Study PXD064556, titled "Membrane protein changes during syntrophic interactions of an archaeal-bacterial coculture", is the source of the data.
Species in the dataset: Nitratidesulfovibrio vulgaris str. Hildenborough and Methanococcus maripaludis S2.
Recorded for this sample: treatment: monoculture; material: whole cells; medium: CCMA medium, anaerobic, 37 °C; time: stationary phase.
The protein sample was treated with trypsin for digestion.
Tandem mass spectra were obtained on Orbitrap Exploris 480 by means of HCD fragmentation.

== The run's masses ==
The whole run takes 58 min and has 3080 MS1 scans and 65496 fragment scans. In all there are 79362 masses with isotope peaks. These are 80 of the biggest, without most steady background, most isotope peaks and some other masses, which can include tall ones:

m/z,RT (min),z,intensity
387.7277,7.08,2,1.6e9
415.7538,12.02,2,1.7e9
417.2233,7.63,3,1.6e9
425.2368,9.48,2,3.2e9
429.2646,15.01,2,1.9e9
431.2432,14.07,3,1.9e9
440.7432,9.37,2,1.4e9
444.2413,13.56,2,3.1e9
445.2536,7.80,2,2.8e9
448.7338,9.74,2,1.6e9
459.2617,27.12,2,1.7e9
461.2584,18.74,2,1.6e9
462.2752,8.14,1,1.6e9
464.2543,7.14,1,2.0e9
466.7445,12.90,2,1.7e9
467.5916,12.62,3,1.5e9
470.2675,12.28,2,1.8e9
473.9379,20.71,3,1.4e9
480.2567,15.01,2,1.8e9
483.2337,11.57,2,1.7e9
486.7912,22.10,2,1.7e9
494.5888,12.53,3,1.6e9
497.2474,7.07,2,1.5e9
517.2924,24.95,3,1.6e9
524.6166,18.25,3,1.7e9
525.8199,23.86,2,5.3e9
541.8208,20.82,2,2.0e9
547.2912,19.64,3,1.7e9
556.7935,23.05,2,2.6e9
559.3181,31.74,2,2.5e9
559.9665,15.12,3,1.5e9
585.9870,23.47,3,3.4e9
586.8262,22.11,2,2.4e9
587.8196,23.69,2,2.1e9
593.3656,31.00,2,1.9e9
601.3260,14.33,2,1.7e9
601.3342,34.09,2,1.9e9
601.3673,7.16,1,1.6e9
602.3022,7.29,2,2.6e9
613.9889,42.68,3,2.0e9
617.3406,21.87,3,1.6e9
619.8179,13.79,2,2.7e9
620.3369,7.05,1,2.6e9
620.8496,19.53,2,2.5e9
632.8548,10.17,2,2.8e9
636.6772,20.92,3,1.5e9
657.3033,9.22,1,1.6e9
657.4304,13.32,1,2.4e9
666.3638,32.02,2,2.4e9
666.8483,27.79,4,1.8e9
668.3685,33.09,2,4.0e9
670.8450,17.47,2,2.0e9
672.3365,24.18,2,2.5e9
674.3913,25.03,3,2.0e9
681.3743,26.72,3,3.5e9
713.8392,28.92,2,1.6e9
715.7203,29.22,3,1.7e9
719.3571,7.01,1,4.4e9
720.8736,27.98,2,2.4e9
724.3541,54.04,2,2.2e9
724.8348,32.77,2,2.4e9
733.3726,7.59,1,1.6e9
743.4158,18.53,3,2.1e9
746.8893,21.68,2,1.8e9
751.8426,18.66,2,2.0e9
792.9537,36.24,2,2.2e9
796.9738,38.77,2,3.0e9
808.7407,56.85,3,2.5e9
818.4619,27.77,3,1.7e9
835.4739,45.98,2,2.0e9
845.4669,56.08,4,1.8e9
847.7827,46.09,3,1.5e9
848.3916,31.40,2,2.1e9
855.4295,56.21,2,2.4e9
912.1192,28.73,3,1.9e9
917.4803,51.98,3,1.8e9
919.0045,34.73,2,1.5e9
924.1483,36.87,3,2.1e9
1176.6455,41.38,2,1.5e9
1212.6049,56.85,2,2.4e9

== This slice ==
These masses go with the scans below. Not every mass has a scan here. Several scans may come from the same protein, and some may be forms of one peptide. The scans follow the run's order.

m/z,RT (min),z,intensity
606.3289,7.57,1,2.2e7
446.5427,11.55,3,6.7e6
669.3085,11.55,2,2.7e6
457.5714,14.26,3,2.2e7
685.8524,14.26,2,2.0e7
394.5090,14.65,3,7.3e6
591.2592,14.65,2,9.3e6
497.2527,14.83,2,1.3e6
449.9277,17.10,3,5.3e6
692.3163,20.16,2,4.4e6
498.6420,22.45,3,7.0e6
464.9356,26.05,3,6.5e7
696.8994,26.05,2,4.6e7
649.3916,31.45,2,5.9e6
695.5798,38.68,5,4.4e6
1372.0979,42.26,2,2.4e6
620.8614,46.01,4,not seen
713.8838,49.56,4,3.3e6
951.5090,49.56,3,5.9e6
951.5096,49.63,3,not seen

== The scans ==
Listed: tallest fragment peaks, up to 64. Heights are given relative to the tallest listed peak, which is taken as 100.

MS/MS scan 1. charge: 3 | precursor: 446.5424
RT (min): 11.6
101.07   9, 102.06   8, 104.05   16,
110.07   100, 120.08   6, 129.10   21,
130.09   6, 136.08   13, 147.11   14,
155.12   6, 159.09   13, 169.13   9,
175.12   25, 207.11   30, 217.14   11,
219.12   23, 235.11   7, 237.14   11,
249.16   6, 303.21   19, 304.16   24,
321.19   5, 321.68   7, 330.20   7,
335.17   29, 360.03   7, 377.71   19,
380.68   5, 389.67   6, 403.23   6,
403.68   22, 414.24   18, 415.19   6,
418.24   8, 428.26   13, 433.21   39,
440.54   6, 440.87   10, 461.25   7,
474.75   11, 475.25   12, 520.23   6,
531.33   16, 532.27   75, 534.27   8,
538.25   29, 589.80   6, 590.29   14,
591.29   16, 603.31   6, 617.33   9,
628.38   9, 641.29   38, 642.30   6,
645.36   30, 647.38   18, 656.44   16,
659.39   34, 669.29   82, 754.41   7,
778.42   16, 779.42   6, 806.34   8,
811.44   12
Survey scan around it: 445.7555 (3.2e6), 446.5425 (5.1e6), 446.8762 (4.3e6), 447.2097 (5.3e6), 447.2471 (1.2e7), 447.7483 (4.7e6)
Best hit: RMYSMHVEER
Probability correct: 99%
Could also be: n/a
Source protein: 5'-nucleotidase SurE (surE, Q6LYE0)
Fragment annotation:
Imm-E: 102.06
Imm-M: 104.05
Imm-H: 110.07
Imm-Y: 136.08
y1: 175.12
HV internal: 237.14
y2: 304.16
y5 2+: 335.17
b6 2+: 403.68
y3-H2O: 415.19
y3: 433.21
p-H2O 3+: 440.54
p-NH3 3+: 440.87
b4-H2O: 520.23
y4: 532.27
b4: 538.25
a5: 641.29
b5: 669.29
b6: 806.34

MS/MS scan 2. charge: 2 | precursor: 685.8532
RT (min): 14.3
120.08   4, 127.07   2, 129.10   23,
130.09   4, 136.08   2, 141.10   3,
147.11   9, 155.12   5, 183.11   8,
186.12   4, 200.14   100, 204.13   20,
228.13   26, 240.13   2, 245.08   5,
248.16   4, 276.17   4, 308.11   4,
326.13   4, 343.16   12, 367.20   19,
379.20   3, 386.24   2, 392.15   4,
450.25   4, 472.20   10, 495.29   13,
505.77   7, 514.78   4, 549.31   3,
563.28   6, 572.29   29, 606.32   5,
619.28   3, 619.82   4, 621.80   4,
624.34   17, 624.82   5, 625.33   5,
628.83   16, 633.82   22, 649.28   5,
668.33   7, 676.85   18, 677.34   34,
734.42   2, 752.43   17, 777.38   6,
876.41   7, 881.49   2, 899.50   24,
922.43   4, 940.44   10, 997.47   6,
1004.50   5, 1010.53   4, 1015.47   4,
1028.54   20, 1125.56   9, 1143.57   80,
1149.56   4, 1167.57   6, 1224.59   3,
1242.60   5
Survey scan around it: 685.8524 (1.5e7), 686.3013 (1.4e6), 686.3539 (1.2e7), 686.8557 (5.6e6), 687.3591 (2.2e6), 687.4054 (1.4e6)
Best hit: NIDEFKEKYGK
Probability correct: 99%
Could also be: n/a
Source protein: 5'-nucleotidase SurE (surE, Q6LYE0)
Fragment annotation:
Imm-F: 120.08
y1-H2O: 129.10
y1-NH3: 130.09
Imm-Y: 136.08
y1: 147.11
y2-H2O: 186.12
a2: 200.14
y2: 204.13
b2: 228.13
DE internal: 245.08
FK internal: 276.17
b3-NH3: 326.13
b3: 343.16
y3: 367.20
KEK internal: 386.24
DEF internal: 392.15
y7 2+: 450.25
b4: 472.20
y4: 495.29
y8-H2O 2+: 505.77
y8 2+: 514.78
KEKY internal: 549.31
y9-H2O 2+: 563.28
y9 2+: 572.29
y5-H2O: 606.32
b5: 619.28
y10-H2O 2+: 619.82
y5: 624.34
y10 2+: 628.83
p-H2O 2+: 676.85
p-NH3 2+: 677.34
y6-H2O: 734.42
y6: 752.43
b7: 876.41
y7-H2O: 881.49
y7: 899.50
b8: 1004.50
y8-H2O: 1010.53
y8: 1028.54
y9-H2O: 1125.56
y9: 1143.57
b9-H2O: 1149.56
b9: 1167.57
b10: 1224.59

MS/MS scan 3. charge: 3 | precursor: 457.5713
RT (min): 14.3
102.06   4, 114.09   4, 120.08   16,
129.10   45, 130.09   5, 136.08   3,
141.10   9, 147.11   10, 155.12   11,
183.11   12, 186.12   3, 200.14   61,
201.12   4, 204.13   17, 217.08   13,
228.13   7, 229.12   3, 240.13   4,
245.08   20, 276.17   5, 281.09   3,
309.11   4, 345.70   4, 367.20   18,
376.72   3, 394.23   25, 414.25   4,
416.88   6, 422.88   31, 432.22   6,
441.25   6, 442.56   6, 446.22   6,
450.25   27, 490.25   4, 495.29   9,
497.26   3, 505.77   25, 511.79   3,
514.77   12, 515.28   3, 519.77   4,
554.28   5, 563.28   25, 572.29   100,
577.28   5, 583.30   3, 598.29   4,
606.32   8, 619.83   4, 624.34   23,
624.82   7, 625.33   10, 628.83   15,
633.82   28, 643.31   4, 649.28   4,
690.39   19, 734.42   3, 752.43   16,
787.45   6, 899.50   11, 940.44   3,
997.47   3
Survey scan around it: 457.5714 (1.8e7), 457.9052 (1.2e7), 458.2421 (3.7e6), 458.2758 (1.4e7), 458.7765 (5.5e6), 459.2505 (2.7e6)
The same neutral mass as scan 2, at another charge and at about the same time. The peaks in common include scan 2's y4, y5, y6, y7, y7 2+, y8 2+, y9 2+ and y10 2+.
Best hit: NIDEFKEKYGK
Probability correct: 99%
Could also be: n/a
Source protein: 5'-nucleotidase SurE (surE, Q6LYE0)
Fragment annotation:
Imm-E: 102.06
Imm-F: 120.08
y1-H2O: 129.10
y1-NH3: 130.09
Imm-Y: 136.08
y1: 147.11
y2-H2O: 186.12
a2: 200.14
ID-CO internal: 201.12
y2: 204.13
DE-CO internal: 217.08
b2: 228.13
ID internal: 229.12
DE internal: 245.08
FK internal: 276.17
y3: 367.20
y6 2+: 376.72
y7-H2O 2+: 441.25
y7 2+: 450.25
y4: 495.29
y8-H2O 2+: 505.77
y8 2+: 514.77
y9-H2O 2+: 563.28
y9 2+: 572.29
y5-H2O: 606.32
y10-H2O 2+: 619.83
y5: 624.34
y10 2+: 628.83
y6-H2O: 734.42
y6: 752.43
y7: 899.50

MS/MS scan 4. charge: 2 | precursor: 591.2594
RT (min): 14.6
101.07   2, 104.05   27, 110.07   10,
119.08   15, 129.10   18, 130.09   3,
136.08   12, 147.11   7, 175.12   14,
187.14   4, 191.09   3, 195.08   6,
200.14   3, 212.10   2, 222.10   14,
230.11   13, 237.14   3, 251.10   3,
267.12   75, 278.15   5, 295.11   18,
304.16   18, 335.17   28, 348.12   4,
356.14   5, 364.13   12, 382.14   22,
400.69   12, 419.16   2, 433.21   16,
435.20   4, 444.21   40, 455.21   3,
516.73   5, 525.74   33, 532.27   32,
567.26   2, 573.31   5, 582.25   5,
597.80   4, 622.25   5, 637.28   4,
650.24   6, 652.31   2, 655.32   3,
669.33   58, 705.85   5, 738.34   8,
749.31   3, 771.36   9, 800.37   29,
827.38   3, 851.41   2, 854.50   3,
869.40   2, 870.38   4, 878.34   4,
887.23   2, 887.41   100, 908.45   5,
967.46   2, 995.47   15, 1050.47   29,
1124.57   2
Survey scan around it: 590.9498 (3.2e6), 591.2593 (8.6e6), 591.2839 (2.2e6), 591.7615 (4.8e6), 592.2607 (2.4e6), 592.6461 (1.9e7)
Against scan 1, this peptide measures about 156.10 Da lighter. Shared peaks include that scan's y1, y2, y3, y4 and y5 2+. Moved by the same mass: scan 1's b4 to 382.14 (b3 here), b6 to 650.24 (b5 here).
Best hit: MYSMHVEER
Probability correct: 99%
Could also be: n/a
Source protein: 5'-nucleotidase SurE (surE, Q6LYE0)
Fragment annotation:
Imm-M: 104.05
Imm-H: 110.07
Imm-Y: 136.08
y1: 175.12
HV internal: 237.14
YS internal: 251.10
a2: 267.12
b2: 295.11
y2: 304.16
y5 2+: 335.17
SMH internal: 356.14
b3-H2O: 364.13
b3: 382.14
y6 2+: 400.69
y3: 433.21
y7-H2O 2+: 435.20
y7 2+: 444.21
SMHV internal: 455.21
y8-H2O 2+: 516.73
y8 2+: 525.74
y4: 532.27
p-H2O 2+: 582.25
a5: 622.25
b5: 650.24
y5-NH3: 652.31
y5: 669.33
b6: 749.31
y6: 800.37
y7-H2O: 869.40
y7-NH3: 870.38
y7: 887.41
y8: 1050.47

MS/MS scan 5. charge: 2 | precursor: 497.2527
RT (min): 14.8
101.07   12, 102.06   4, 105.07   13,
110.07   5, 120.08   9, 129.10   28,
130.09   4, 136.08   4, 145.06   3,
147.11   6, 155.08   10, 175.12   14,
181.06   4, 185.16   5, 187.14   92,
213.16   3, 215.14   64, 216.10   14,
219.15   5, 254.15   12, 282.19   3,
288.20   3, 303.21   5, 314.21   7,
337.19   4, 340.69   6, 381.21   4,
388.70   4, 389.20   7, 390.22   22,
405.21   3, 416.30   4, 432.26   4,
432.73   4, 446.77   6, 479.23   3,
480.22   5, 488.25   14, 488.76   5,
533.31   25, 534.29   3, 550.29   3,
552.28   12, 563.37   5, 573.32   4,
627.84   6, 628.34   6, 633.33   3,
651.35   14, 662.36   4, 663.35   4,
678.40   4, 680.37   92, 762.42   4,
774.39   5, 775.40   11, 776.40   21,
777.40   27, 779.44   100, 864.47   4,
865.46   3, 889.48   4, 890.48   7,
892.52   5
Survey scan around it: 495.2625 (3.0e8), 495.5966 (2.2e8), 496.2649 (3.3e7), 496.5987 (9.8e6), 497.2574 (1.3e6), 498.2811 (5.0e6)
Best hit: EGEDFKIR
Probability correct: 85%
Could also be: something unlisted [15%]
Source protein: Putative HTH-type transcriptional regulatory protein MMP0678 (MMP0678, Q6LZF1) (or a close relative)
Fragment annotation:
a1: 102.06
Imm-F: 120.08
y1: 175.12
y4 2+: 282.19
y2: 288.20
y3: 416.30
y7 2+: 432.73
p-H2O 2+: 488.25
y4: 563.37
y5: 678.40
y7: 864.47
Probable co-eluting peptide: TLVFTERK (2+), giving y1 147.11, b2 215.14, y2 303.21, b3 314.21, y3 432.26, y4 533.31, y5 680.37, y6 779.44

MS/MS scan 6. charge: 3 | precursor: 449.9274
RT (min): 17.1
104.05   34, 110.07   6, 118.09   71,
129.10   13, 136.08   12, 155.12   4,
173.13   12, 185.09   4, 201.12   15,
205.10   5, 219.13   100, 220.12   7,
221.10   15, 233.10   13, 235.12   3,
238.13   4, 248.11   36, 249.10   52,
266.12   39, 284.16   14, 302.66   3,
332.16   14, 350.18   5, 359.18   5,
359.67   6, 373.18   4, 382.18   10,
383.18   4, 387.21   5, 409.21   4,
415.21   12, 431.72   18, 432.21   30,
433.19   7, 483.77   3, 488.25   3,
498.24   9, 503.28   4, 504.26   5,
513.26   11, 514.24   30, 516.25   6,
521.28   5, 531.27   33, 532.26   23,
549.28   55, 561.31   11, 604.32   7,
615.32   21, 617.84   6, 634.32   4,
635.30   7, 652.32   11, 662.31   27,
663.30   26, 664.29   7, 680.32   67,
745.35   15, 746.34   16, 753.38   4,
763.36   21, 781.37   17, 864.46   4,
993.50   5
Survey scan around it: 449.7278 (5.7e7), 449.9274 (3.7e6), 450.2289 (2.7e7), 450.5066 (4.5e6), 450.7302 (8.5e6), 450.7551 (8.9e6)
Best hit: ILKEGEDFKIR
Probability correct: 90%
Could also be: n/a
Source protein: Putative HTH-type transcriptional regulatory protein MMP0678 (MMP0678, Q6LZF1) (or a close relative)
Fragment annotation:
y8-H2O 2+: 488.25
y9 2+: 561.31
y10 2+: 617.84
y7: 864.46
y8: 993.50

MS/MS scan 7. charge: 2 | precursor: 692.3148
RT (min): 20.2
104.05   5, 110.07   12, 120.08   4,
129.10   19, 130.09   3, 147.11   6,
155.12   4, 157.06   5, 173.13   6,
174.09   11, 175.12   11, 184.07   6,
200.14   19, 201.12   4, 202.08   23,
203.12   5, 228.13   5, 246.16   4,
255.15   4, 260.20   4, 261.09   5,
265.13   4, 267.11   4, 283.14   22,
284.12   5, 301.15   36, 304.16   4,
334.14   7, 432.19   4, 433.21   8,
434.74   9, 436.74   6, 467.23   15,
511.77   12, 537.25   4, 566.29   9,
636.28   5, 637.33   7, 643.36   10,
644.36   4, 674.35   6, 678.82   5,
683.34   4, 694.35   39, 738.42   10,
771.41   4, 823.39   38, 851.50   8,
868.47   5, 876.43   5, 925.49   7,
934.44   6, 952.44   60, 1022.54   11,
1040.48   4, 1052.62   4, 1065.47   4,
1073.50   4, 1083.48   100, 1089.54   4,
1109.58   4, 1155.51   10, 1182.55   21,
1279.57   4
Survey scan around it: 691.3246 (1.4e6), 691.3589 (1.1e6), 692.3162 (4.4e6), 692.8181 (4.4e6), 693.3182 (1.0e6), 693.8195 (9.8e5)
Best hit: NSVMEEGAVYER
Probability correct: 99%
Could also be: n/a
Source protein: Putative HTH-type transcriptional regulatory protein MMP0678 (MMP0678, Q6LZF1)
Fragment annotation:
Imm-M: 104.05
a2: 174.09
y1: 175.12
b2-H2O: 184.07
b2: 202.08
GAV internal: 228.13
ME internal: 261.09
b3-H2O: 283.14
b3: 301.15
y2: 304.16
b4: 432.19
y3: 467.23
y4: 566.29
y5: 637.33
y6: 694.35
y7: 823.39
y8-H2O: 934.44
y8: 952.44
y9-H2O: 1065.47
y9: 1083.48
y10: 1182.55
Probable co-eluting peptide: KLNPDGIIISPGPGAPENKR (3+), giving b7 738.42, y7 771.41, b8 851.50, y8 868.47, y9 925.49, y10 1022.54, y11 1109.58

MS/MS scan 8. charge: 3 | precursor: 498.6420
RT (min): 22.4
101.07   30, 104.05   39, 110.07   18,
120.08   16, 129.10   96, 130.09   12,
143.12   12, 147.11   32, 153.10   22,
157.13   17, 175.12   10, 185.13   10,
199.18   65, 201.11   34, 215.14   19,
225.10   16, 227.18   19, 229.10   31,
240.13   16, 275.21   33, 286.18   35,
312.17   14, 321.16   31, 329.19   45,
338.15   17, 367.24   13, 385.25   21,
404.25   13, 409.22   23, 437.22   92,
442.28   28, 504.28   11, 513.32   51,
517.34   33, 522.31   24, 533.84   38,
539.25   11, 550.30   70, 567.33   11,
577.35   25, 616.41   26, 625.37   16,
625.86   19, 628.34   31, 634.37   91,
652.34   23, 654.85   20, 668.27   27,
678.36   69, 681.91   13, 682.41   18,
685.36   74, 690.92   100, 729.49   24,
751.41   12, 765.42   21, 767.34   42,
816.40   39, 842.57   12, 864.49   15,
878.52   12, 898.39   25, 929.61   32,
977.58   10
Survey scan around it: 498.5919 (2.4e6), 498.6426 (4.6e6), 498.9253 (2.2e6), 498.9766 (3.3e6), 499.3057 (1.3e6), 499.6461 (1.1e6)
Best hit: ILNSHSLLVLEKK
Probability correct: 99%
Could also be: n/a
Source protein: Putative HTH-type transcriptional regulatory protein MMP0678 (MMP0678, Q6LZF1)
Fragment annotation:
Imm-H: 110.07
y1-H2O: 129.10
y1-NH3: 130.09
y1: 147.11
a2: 199.18
b2: 227.18
y2: 275.21
y3: 404.25
y4: 517.34
y9 2+: 533.84
y10 2+: 577.35
y5: 616.41
y11-H2O 2+: 625.37
y11-NH3 2+: 625.86
y11 2+: 634.37
b6: 652.34
y12-H2O 2+: 681.91
y12-NH3 2+: 682.41
y12 2+: 690.92
y6: 729.49
b7: 765.42
y7: 842.57
b8: 878.52
y8: 929.61
b9: 977.58

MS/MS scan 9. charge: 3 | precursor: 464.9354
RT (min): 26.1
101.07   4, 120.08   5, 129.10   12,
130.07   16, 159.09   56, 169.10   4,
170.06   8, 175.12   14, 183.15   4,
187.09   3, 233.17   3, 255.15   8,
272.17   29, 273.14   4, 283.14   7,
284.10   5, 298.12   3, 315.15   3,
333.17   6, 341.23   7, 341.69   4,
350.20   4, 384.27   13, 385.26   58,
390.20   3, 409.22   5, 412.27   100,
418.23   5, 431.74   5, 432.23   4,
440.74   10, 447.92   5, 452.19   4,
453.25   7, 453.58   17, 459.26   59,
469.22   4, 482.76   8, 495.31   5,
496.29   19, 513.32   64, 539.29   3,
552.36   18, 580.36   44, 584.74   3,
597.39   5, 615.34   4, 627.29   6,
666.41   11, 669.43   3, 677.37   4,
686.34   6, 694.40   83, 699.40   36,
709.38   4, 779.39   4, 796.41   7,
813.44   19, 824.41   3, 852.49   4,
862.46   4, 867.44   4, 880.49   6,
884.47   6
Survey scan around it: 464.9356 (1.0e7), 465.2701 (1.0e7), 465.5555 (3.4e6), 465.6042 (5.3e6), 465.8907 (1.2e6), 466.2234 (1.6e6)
Best hit: RLAAPANWQLPR
Probability correct: 99%
Could also be: n/a
Source protein: Small ribosomal subunit protein eS4 (rps4e, P62428)
Fragment annotation:
Imm-Q: 101.07
Imm-W: 159.09
AP internal: 169.10
y1: 175.12
y2-NH3: 255.15
y2: 272.17
PAN internal: 283.14
WQ internal: 315.15
b3: 341.23
y5-NH3 2+: 341.69
y5 2+: 350.20
a4: 384.27
y3: 385.26
b4: 412.27
b8-H2O 2+: 431.74
b8-NH3 2+: 432.23
b8 2+: 440.74
p-NH3 3+: 459.26
PANW internal: 469.22
y8-NH3 2+: 482.76
y4-NH3: 496.29
y4: 513.32
a6: 552.36
b6: 580.36
a7: 666.41
b7-NH3: 677.37
b7: 694.40
y5: 699.40
y6-NH3: 796.41
y6: 813.44
a8: 852.49
y7-NH3: 867.44
b8: 880.49
y7: 884.47

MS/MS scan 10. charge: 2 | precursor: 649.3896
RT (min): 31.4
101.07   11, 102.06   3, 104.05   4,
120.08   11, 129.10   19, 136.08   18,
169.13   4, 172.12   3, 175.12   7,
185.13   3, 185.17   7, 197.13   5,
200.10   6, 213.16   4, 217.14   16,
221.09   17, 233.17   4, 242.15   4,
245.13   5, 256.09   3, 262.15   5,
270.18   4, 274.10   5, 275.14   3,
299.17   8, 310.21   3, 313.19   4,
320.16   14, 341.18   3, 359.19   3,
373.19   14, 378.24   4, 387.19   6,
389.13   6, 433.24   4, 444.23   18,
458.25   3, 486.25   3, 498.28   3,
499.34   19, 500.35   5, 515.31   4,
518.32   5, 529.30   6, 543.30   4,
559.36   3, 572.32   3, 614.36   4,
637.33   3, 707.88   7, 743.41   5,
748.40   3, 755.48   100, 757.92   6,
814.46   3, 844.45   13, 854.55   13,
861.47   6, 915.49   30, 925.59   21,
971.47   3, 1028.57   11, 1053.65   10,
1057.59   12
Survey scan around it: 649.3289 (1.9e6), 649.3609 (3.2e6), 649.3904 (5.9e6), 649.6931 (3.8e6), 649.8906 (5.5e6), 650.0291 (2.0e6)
Best hit: MLQAVPVIIGTR
Probability correct: 99%
Could also be: n/a
Source protein: Putative HTH-type transcriptional regulatory protein MMP0678 (MMP0678, Q6LZF1)
Fragment annotation:
Imm-Q: 101.07
Imm-M: 104.05
y1: 175.12
a2: 217.14
b2: 245.13
QAV internal: 299.17
PVI internal: 310.21
LQA internal: 313.19
b3: 373.19
y7 2+: 378.24
b4: 444.23
a5: 515.31
y10-H2O 2+: 518.32
b5: 543.30
y7: 755.48
y8: 854.55
y9: 925.59
y10: 1053.65
Probable co-eluting peptide: YGVLVGTDLIATEDPVKR (3+), giving b2 221.09, b3 320.16, b4 433.24, y4 499.34, y5 614.36, y6 743.41, y7 844.45, y8 915.49, y9 1028.57

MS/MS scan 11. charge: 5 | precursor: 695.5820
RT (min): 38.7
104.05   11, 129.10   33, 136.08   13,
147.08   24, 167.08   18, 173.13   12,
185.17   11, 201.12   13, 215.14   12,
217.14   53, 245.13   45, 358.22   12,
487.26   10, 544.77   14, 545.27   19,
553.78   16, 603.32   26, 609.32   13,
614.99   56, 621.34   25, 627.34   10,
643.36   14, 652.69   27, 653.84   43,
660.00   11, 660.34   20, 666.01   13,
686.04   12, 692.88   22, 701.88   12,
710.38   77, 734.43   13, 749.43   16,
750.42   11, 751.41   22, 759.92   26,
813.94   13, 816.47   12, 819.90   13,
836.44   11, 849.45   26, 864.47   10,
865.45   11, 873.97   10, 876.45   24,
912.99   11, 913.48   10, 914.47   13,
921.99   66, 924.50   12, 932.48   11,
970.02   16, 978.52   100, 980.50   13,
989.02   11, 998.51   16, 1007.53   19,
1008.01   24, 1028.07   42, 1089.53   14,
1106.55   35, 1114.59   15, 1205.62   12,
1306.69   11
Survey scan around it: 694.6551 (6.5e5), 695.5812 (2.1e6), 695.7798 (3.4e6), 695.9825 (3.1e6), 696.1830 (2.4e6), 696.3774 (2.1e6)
Best hit: none found

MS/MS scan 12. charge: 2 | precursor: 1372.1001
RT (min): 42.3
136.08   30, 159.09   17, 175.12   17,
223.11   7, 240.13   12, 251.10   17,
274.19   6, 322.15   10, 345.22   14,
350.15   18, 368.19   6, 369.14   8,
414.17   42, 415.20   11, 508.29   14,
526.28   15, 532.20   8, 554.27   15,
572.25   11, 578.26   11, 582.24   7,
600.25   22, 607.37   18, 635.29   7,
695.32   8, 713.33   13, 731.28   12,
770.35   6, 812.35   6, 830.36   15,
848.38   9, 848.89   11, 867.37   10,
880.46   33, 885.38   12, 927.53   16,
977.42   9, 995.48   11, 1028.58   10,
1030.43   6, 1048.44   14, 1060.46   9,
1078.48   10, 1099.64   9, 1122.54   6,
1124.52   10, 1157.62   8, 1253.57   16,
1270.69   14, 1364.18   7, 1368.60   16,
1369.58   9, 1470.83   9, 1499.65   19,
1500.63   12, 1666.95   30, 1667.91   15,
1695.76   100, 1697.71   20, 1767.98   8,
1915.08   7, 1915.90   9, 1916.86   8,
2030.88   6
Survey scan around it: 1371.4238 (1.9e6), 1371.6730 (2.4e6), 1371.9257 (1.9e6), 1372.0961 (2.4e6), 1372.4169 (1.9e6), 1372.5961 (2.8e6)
Best hit: SYYWLDGYPVMDEEDGTDVYAVR
Probability correct: 98%
Could also be: n/a
Source protein: 5'-nucleotidase SurE (surE, Q6LYE0)
Fragment annotation:
Imm-Y: 136.08
Imm-W: 159.09
y1: 175.12
a2: 223.11
b2: 251.10
y2: 274.19
YW-CO internal: 322.15
y3: 345.22
YW internal: 350.15
b3: 414.17
y4: 508.29
YWLD internal: 578.26
b4-H2O: 582.24
b4: 600.25
b5-H2O: 695.32
b5: 713.33
y15 2+: 848.38
b7-H2O: 867.37
y8: 880.46
b7: 885.38
y9: 995.48
b8-H2O: 1030.43
b8: 1048.44
y10: 1124.52
y11: 1253.57
y12: 1368.60
y13: 1499.65
y15: 1695.76
y18: 2030.88
Probable co-eluting peptide: SPNSSQEVFTPVTVLETPDVTVAGIR (2+), giving y9 927.53, y10 1028.58, y11 1157.62, y16 1666.95, y17 1767.98

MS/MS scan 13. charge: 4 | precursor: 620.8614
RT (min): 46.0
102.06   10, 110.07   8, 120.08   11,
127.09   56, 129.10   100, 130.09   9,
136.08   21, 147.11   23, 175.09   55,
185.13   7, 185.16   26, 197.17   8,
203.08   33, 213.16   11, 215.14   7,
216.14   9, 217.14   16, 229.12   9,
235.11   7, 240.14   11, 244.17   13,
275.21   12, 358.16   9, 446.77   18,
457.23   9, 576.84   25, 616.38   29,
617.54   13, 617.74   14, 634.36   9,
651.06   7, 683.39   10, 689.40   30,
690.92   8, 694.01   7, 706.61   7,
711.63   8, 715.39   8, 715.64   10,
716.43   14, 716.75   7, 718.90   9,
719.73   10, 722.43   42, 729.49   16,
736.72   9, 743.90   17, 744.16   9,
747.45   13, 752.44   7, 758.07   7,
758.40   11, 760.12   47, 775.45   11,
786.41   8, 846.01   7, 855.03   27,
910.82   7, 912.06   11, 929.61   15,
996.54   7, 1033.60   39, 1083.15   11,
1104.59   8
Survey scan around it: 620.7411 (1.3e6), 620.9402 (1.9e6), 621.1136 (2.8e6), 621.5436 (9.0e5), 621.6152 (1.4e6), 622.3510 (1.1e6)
Compared with scan 8, this peptide measures about 986.51 Da heavier. Shared peaks include that scan's y1, y2, y6, y8, y11 2+ and y12 2+.
Best hit: AMIVDEISKILNSHSLLVLEKK
Probability correct: 99%
Could also be: n/a
Source protein: Putative HTH-type transcriptional regulatory protein MMP0678 (MMP0678, Q6LZF1)
Fragment annotation:
Imm-E: 102.06
Imm-H: 110.07
y1-H2O: 129.10
y1-NH3: 130.09
y1: 147.11
a2: 175.09
b2: 203.08
y2: 275.21
DEI internal: 358.16
IVDE internal: 457.23
y11 2+: 634.36
y17 3+: 651.06
y18 3+: 689.40
y12 2+: 690.92
y19 3+: 722.43
y6: 729.49
y13 2+: 747.45
y20 3+: 760.12
y15-H2O 2+: 846.01
y15 2+: 855.03
y8: 929.61
y18 2+: 1033.60
y19 2+: 1083.15

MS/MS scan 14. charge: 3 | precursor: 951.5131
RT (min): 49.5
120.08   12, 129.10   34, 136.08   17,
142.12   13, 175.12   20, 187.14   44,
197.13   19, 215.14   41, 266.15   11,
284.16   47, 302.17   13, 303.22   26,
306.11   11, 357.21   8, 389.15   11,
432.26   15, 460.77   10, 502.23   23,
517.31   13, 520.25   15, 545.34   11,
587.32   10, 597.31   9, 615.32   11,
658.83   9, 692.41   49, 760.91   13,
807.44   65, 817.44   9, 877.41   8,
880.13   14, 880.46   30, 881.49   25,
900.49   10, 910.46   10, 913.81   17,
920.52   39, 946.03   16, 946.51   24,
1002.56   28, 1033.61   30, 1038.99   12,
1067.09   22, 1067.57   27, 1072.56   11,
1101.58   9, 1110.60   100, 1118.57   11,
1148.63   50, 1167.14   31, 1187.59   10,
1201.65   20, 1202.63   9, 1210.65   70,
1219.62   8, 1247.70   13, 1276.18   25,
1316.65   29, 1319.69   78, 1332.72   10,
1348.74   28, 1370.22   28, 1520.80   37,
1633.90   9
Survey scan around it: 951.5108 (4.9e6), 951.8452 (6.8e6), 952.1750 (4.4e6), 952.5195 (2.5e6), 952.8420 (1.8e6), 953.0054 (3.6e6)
Best hit: ITSMSISELEKIGDTVDLLDFIEKR
Probability correct: 99%
Could also be: n/a
Source protein: Putative HTH-type transcriptional regulatory protein MMP0678 (MMP0678, Q6LZF1)
Fragment annotation:
Imm-F: 120.08
y1: 175.12
a2: 187.14
b2-H2O: 197.13
b2: 215.14
b3-H2O: 284.16
b3: 302.17
y2: 303.22
SMS internal: 306.11
y3: 432.26
y7 2+: 460.77
b5-H2O: 502.23
y8 2+: 517.31
b5: 520.25
y4: 545.34
b6-H2O: 615.32
y5: 692.41
y13 2+: 760.91
y6: 807.44
y14 2+: 817.44
y23 3+: 880.13
y23 3+ M+1: 880.46
y15 2+: 881.49
b17 2+: 910.46
y24 3+: 913.81
y7: 920.52
y16 2+: 946.03
y17 2+: 1002.56
y8: 1033.61
y18 2+: 1067.09
y19-H2O 2+: 1101.58
y19 2+: 1110.60
y9: 1148.63
y20 2+: 1167.14
y21-H2O 2+: 1201.65
b22-NH3 2+: 1202.63
y21 2+: 1210.65
b11: 1219.62
y10: 1247.70
y22 2+: 1276.18
y23 2+: 1319.69
b12: 1332.72
y11: 1348.74
y24 2+: 1370.22
y13: 1520.80
y14: 1633.90

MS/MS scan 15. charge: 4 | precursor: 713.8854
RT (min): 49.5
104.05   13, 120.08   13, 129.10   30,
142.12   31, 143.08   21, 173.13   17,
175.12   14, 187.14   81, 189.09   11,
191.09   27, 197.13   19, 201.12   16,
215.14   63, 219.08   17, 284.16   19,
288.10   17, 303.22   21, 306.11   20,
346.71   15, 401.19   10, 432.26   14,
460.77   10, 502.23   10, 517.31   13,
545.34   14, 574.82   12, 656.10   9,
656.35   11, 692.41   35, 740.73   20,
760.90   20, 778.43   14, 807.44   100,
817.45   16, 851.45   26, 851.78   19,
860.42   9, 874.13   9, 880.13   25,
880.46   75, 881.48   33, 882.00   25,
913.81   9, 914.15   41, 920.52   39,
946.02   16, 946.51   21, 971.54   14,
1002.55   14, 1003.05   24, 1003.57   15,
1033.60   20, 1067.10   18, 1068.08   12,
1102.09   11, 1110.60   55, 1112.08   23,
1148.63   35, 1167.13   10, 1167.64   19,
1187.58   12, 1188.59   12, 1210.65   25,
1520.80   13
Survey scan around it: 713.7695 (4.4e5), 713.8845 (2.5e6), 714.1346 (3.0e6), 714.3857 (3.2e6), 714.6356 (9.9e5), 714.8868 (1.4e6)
The same neutral mass as scan 14, in a different charge state and at about the same time. Recurring here: that scan's y15 2+, y16 2+, y17 2+, y19 2+, y20 2+, y21 2+, y23 3+ and y24 3+.
Best hit: ITSMSISELEKIGDTVDLLDFIEKR
Probability correct: 99%
Could also be: n/a
Source protein: Putative HTH-type transcriptional regulatory protein MMP0678 (MMP0678, Q6LZF1)
Fragment annotation:
Imm-M: 104.05
Imm-F: 120.08
SI-CO internal: 173.13
y1: 175.12
a2: 187.14
TS internal: 189.09
SM-CO internal: 191.09
b2-H2O: 197.13
SI internal: 201.12
b2: 215.14
SM internal: 219.08
b3-H2O: 284.16
SMS-H2O internal: 288.10
y2: 303.22
SMS internal: 306.11
y5 2+: 346.71
y3: 432.26
y7 2+: 460.77
b5-H2O: 502.23
y8 2+: 517.31
y4: 545.34
y9 2+: 574.82
y5: 692.41
y19 3+: 740.73
y13 2+: 760.90
y20 3+: 778.43
y6: 807.44
y14 2+: 817.45
y23 3+: 880.13
y23 3+ M+1: 880.46
y15 2+: 881.48
y24 3+: 913.81
y7: 920.52
y16 2+: 946.02
y16 2+ M+1: 946.51
y17 2+: 1002.55
y17 2+ M+1: 1003.05
y8: 1033.60
y19-NH3 2+: 1102.09
y19 2+: 1110.60
y9: 1148.63
y20 2+: 1167.13
y21 2+: 1210.65
y13: 1520.80

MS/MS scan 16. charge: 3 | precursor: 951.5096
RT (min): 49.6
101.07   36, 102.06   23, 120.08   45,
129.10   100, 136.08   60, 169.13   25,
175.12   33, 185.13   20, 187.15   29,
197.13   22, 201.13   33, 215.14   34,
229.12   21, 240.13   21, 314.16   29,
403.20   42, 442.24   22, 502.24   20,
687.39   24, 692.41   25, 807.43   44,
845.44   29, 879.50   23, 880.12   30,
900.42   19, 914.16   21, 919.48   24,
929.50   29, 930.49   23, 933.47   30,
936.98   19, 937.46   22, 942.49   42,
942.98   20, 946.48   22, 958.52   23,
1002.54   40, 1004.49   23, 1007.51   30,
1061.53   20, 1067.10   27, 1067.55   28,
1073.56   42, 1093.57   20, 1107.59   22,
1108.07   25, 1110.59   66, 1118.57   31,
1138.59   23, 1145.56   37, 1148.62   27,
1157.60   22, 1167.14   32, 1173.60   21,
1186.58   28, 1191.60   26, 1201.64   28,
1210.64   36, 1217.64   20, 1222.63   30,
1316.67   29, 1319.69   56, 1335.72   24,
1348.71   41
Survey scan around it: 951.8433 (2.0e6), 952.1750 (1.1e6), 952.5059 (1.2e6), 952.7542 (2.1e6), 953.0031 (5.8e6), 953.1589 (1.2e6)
The same neutral mass as scan 15, at another charge and at about the same time. The peaks in common include that scan's y5, y6, y9, y17 2+, y19 2+, y20 2+, y21 2+ and y23 3+.
Best hit: ITSMSISELEKIGDTVDLLDFIEKR
Probability correct: 90%
Could also be: n/a
Source protein: Putative HTH-type transcriptional regulatory protein MMP0678 (MMP0678, Q6LZF1)
Fragment annotation:
Imm-E: 102.06
Imm-F: 120.08
y1: 175.12
a2: 187.15
b2-H2O: 197.13
b2: 215.14
b5-H2O: 502.24
y5: 692.41
y6: 807.43
y23 3+: 880.12
y17 2+: 1002.54
y19 2+: 1110.59
b21-H2O 2+: 1145.56
y9: 1148.62
y20 2+: 1167.14
y21-H2O 2+: 1201.64
y21 2+: 1210.64
y23 2+: 1319.69

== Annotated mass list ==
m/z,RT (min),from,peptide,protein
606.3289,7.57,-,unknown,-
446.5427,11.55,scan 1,RMYSMHVEER,surE
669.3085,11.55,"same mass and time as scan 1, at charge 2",RMYSMHVEER,surE
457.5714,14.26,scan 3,NIDEFKEKYGK,surE
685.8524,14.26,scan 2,NIDEFKEKYGK,surE
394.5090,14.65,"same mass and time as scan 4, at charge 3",MYSMHVEER,surE
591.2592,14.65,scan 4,MYSMHVEER,surE
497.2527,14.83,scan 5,EGEDFKIR,MMP0678 (or a close relative)
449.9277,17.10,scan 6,ILKEGEDFKIR,MMP0678 (or a close relative)
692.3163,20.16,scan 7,NSVMEEGAVYER,MMP0678
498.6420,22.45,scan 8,ILNSHSLLVLEKK,MMP0678
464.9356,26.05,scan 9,RLAAPANWQLPR,rps4e
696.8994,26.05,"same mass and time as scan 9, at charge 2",RLAAPANWQLPR,rps4e
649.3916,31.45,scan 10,MLQAVPVIIGTR,MMP0678
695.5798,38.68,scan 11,unknown,-
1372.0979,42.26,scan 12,SYYWLDGYPVMDEEDGTDVYAVR,surE
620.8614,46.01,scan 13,AMIVDEISKILNSHSLLVLEKK,MMP0678
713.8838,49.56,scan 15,ITSMSISELEKIGDTVDLLDFIEKR,MMP0678
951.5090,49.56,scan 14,ITSMSISELEKIGDTVDLLDFIEKR,MMP0678
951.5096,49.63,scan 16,ITSMSISELEKIGDTVDLLDFIEKR,MMP0678

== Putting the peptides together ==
- Scans 1, 2, 3, 4 and 12: 4 peptides of 5'-nucleotidase SurE (surE, Q6LYE0). These scans cover residues 194-203, 210-232 and 250-260 of its 262 residues.
- Scans 5, 6, 7, 8, 10, 13, 14, 15 and 16: 7 peptides of Putative HTH-type transcriptional regulatory protein MMP0678 (MMP0678, Q6LZF1). These scans cover residues 65-76, 79-90, 205-215, 269-290 and 297-321 of its 326 residues. 2 of the peptides could also come from a close relative.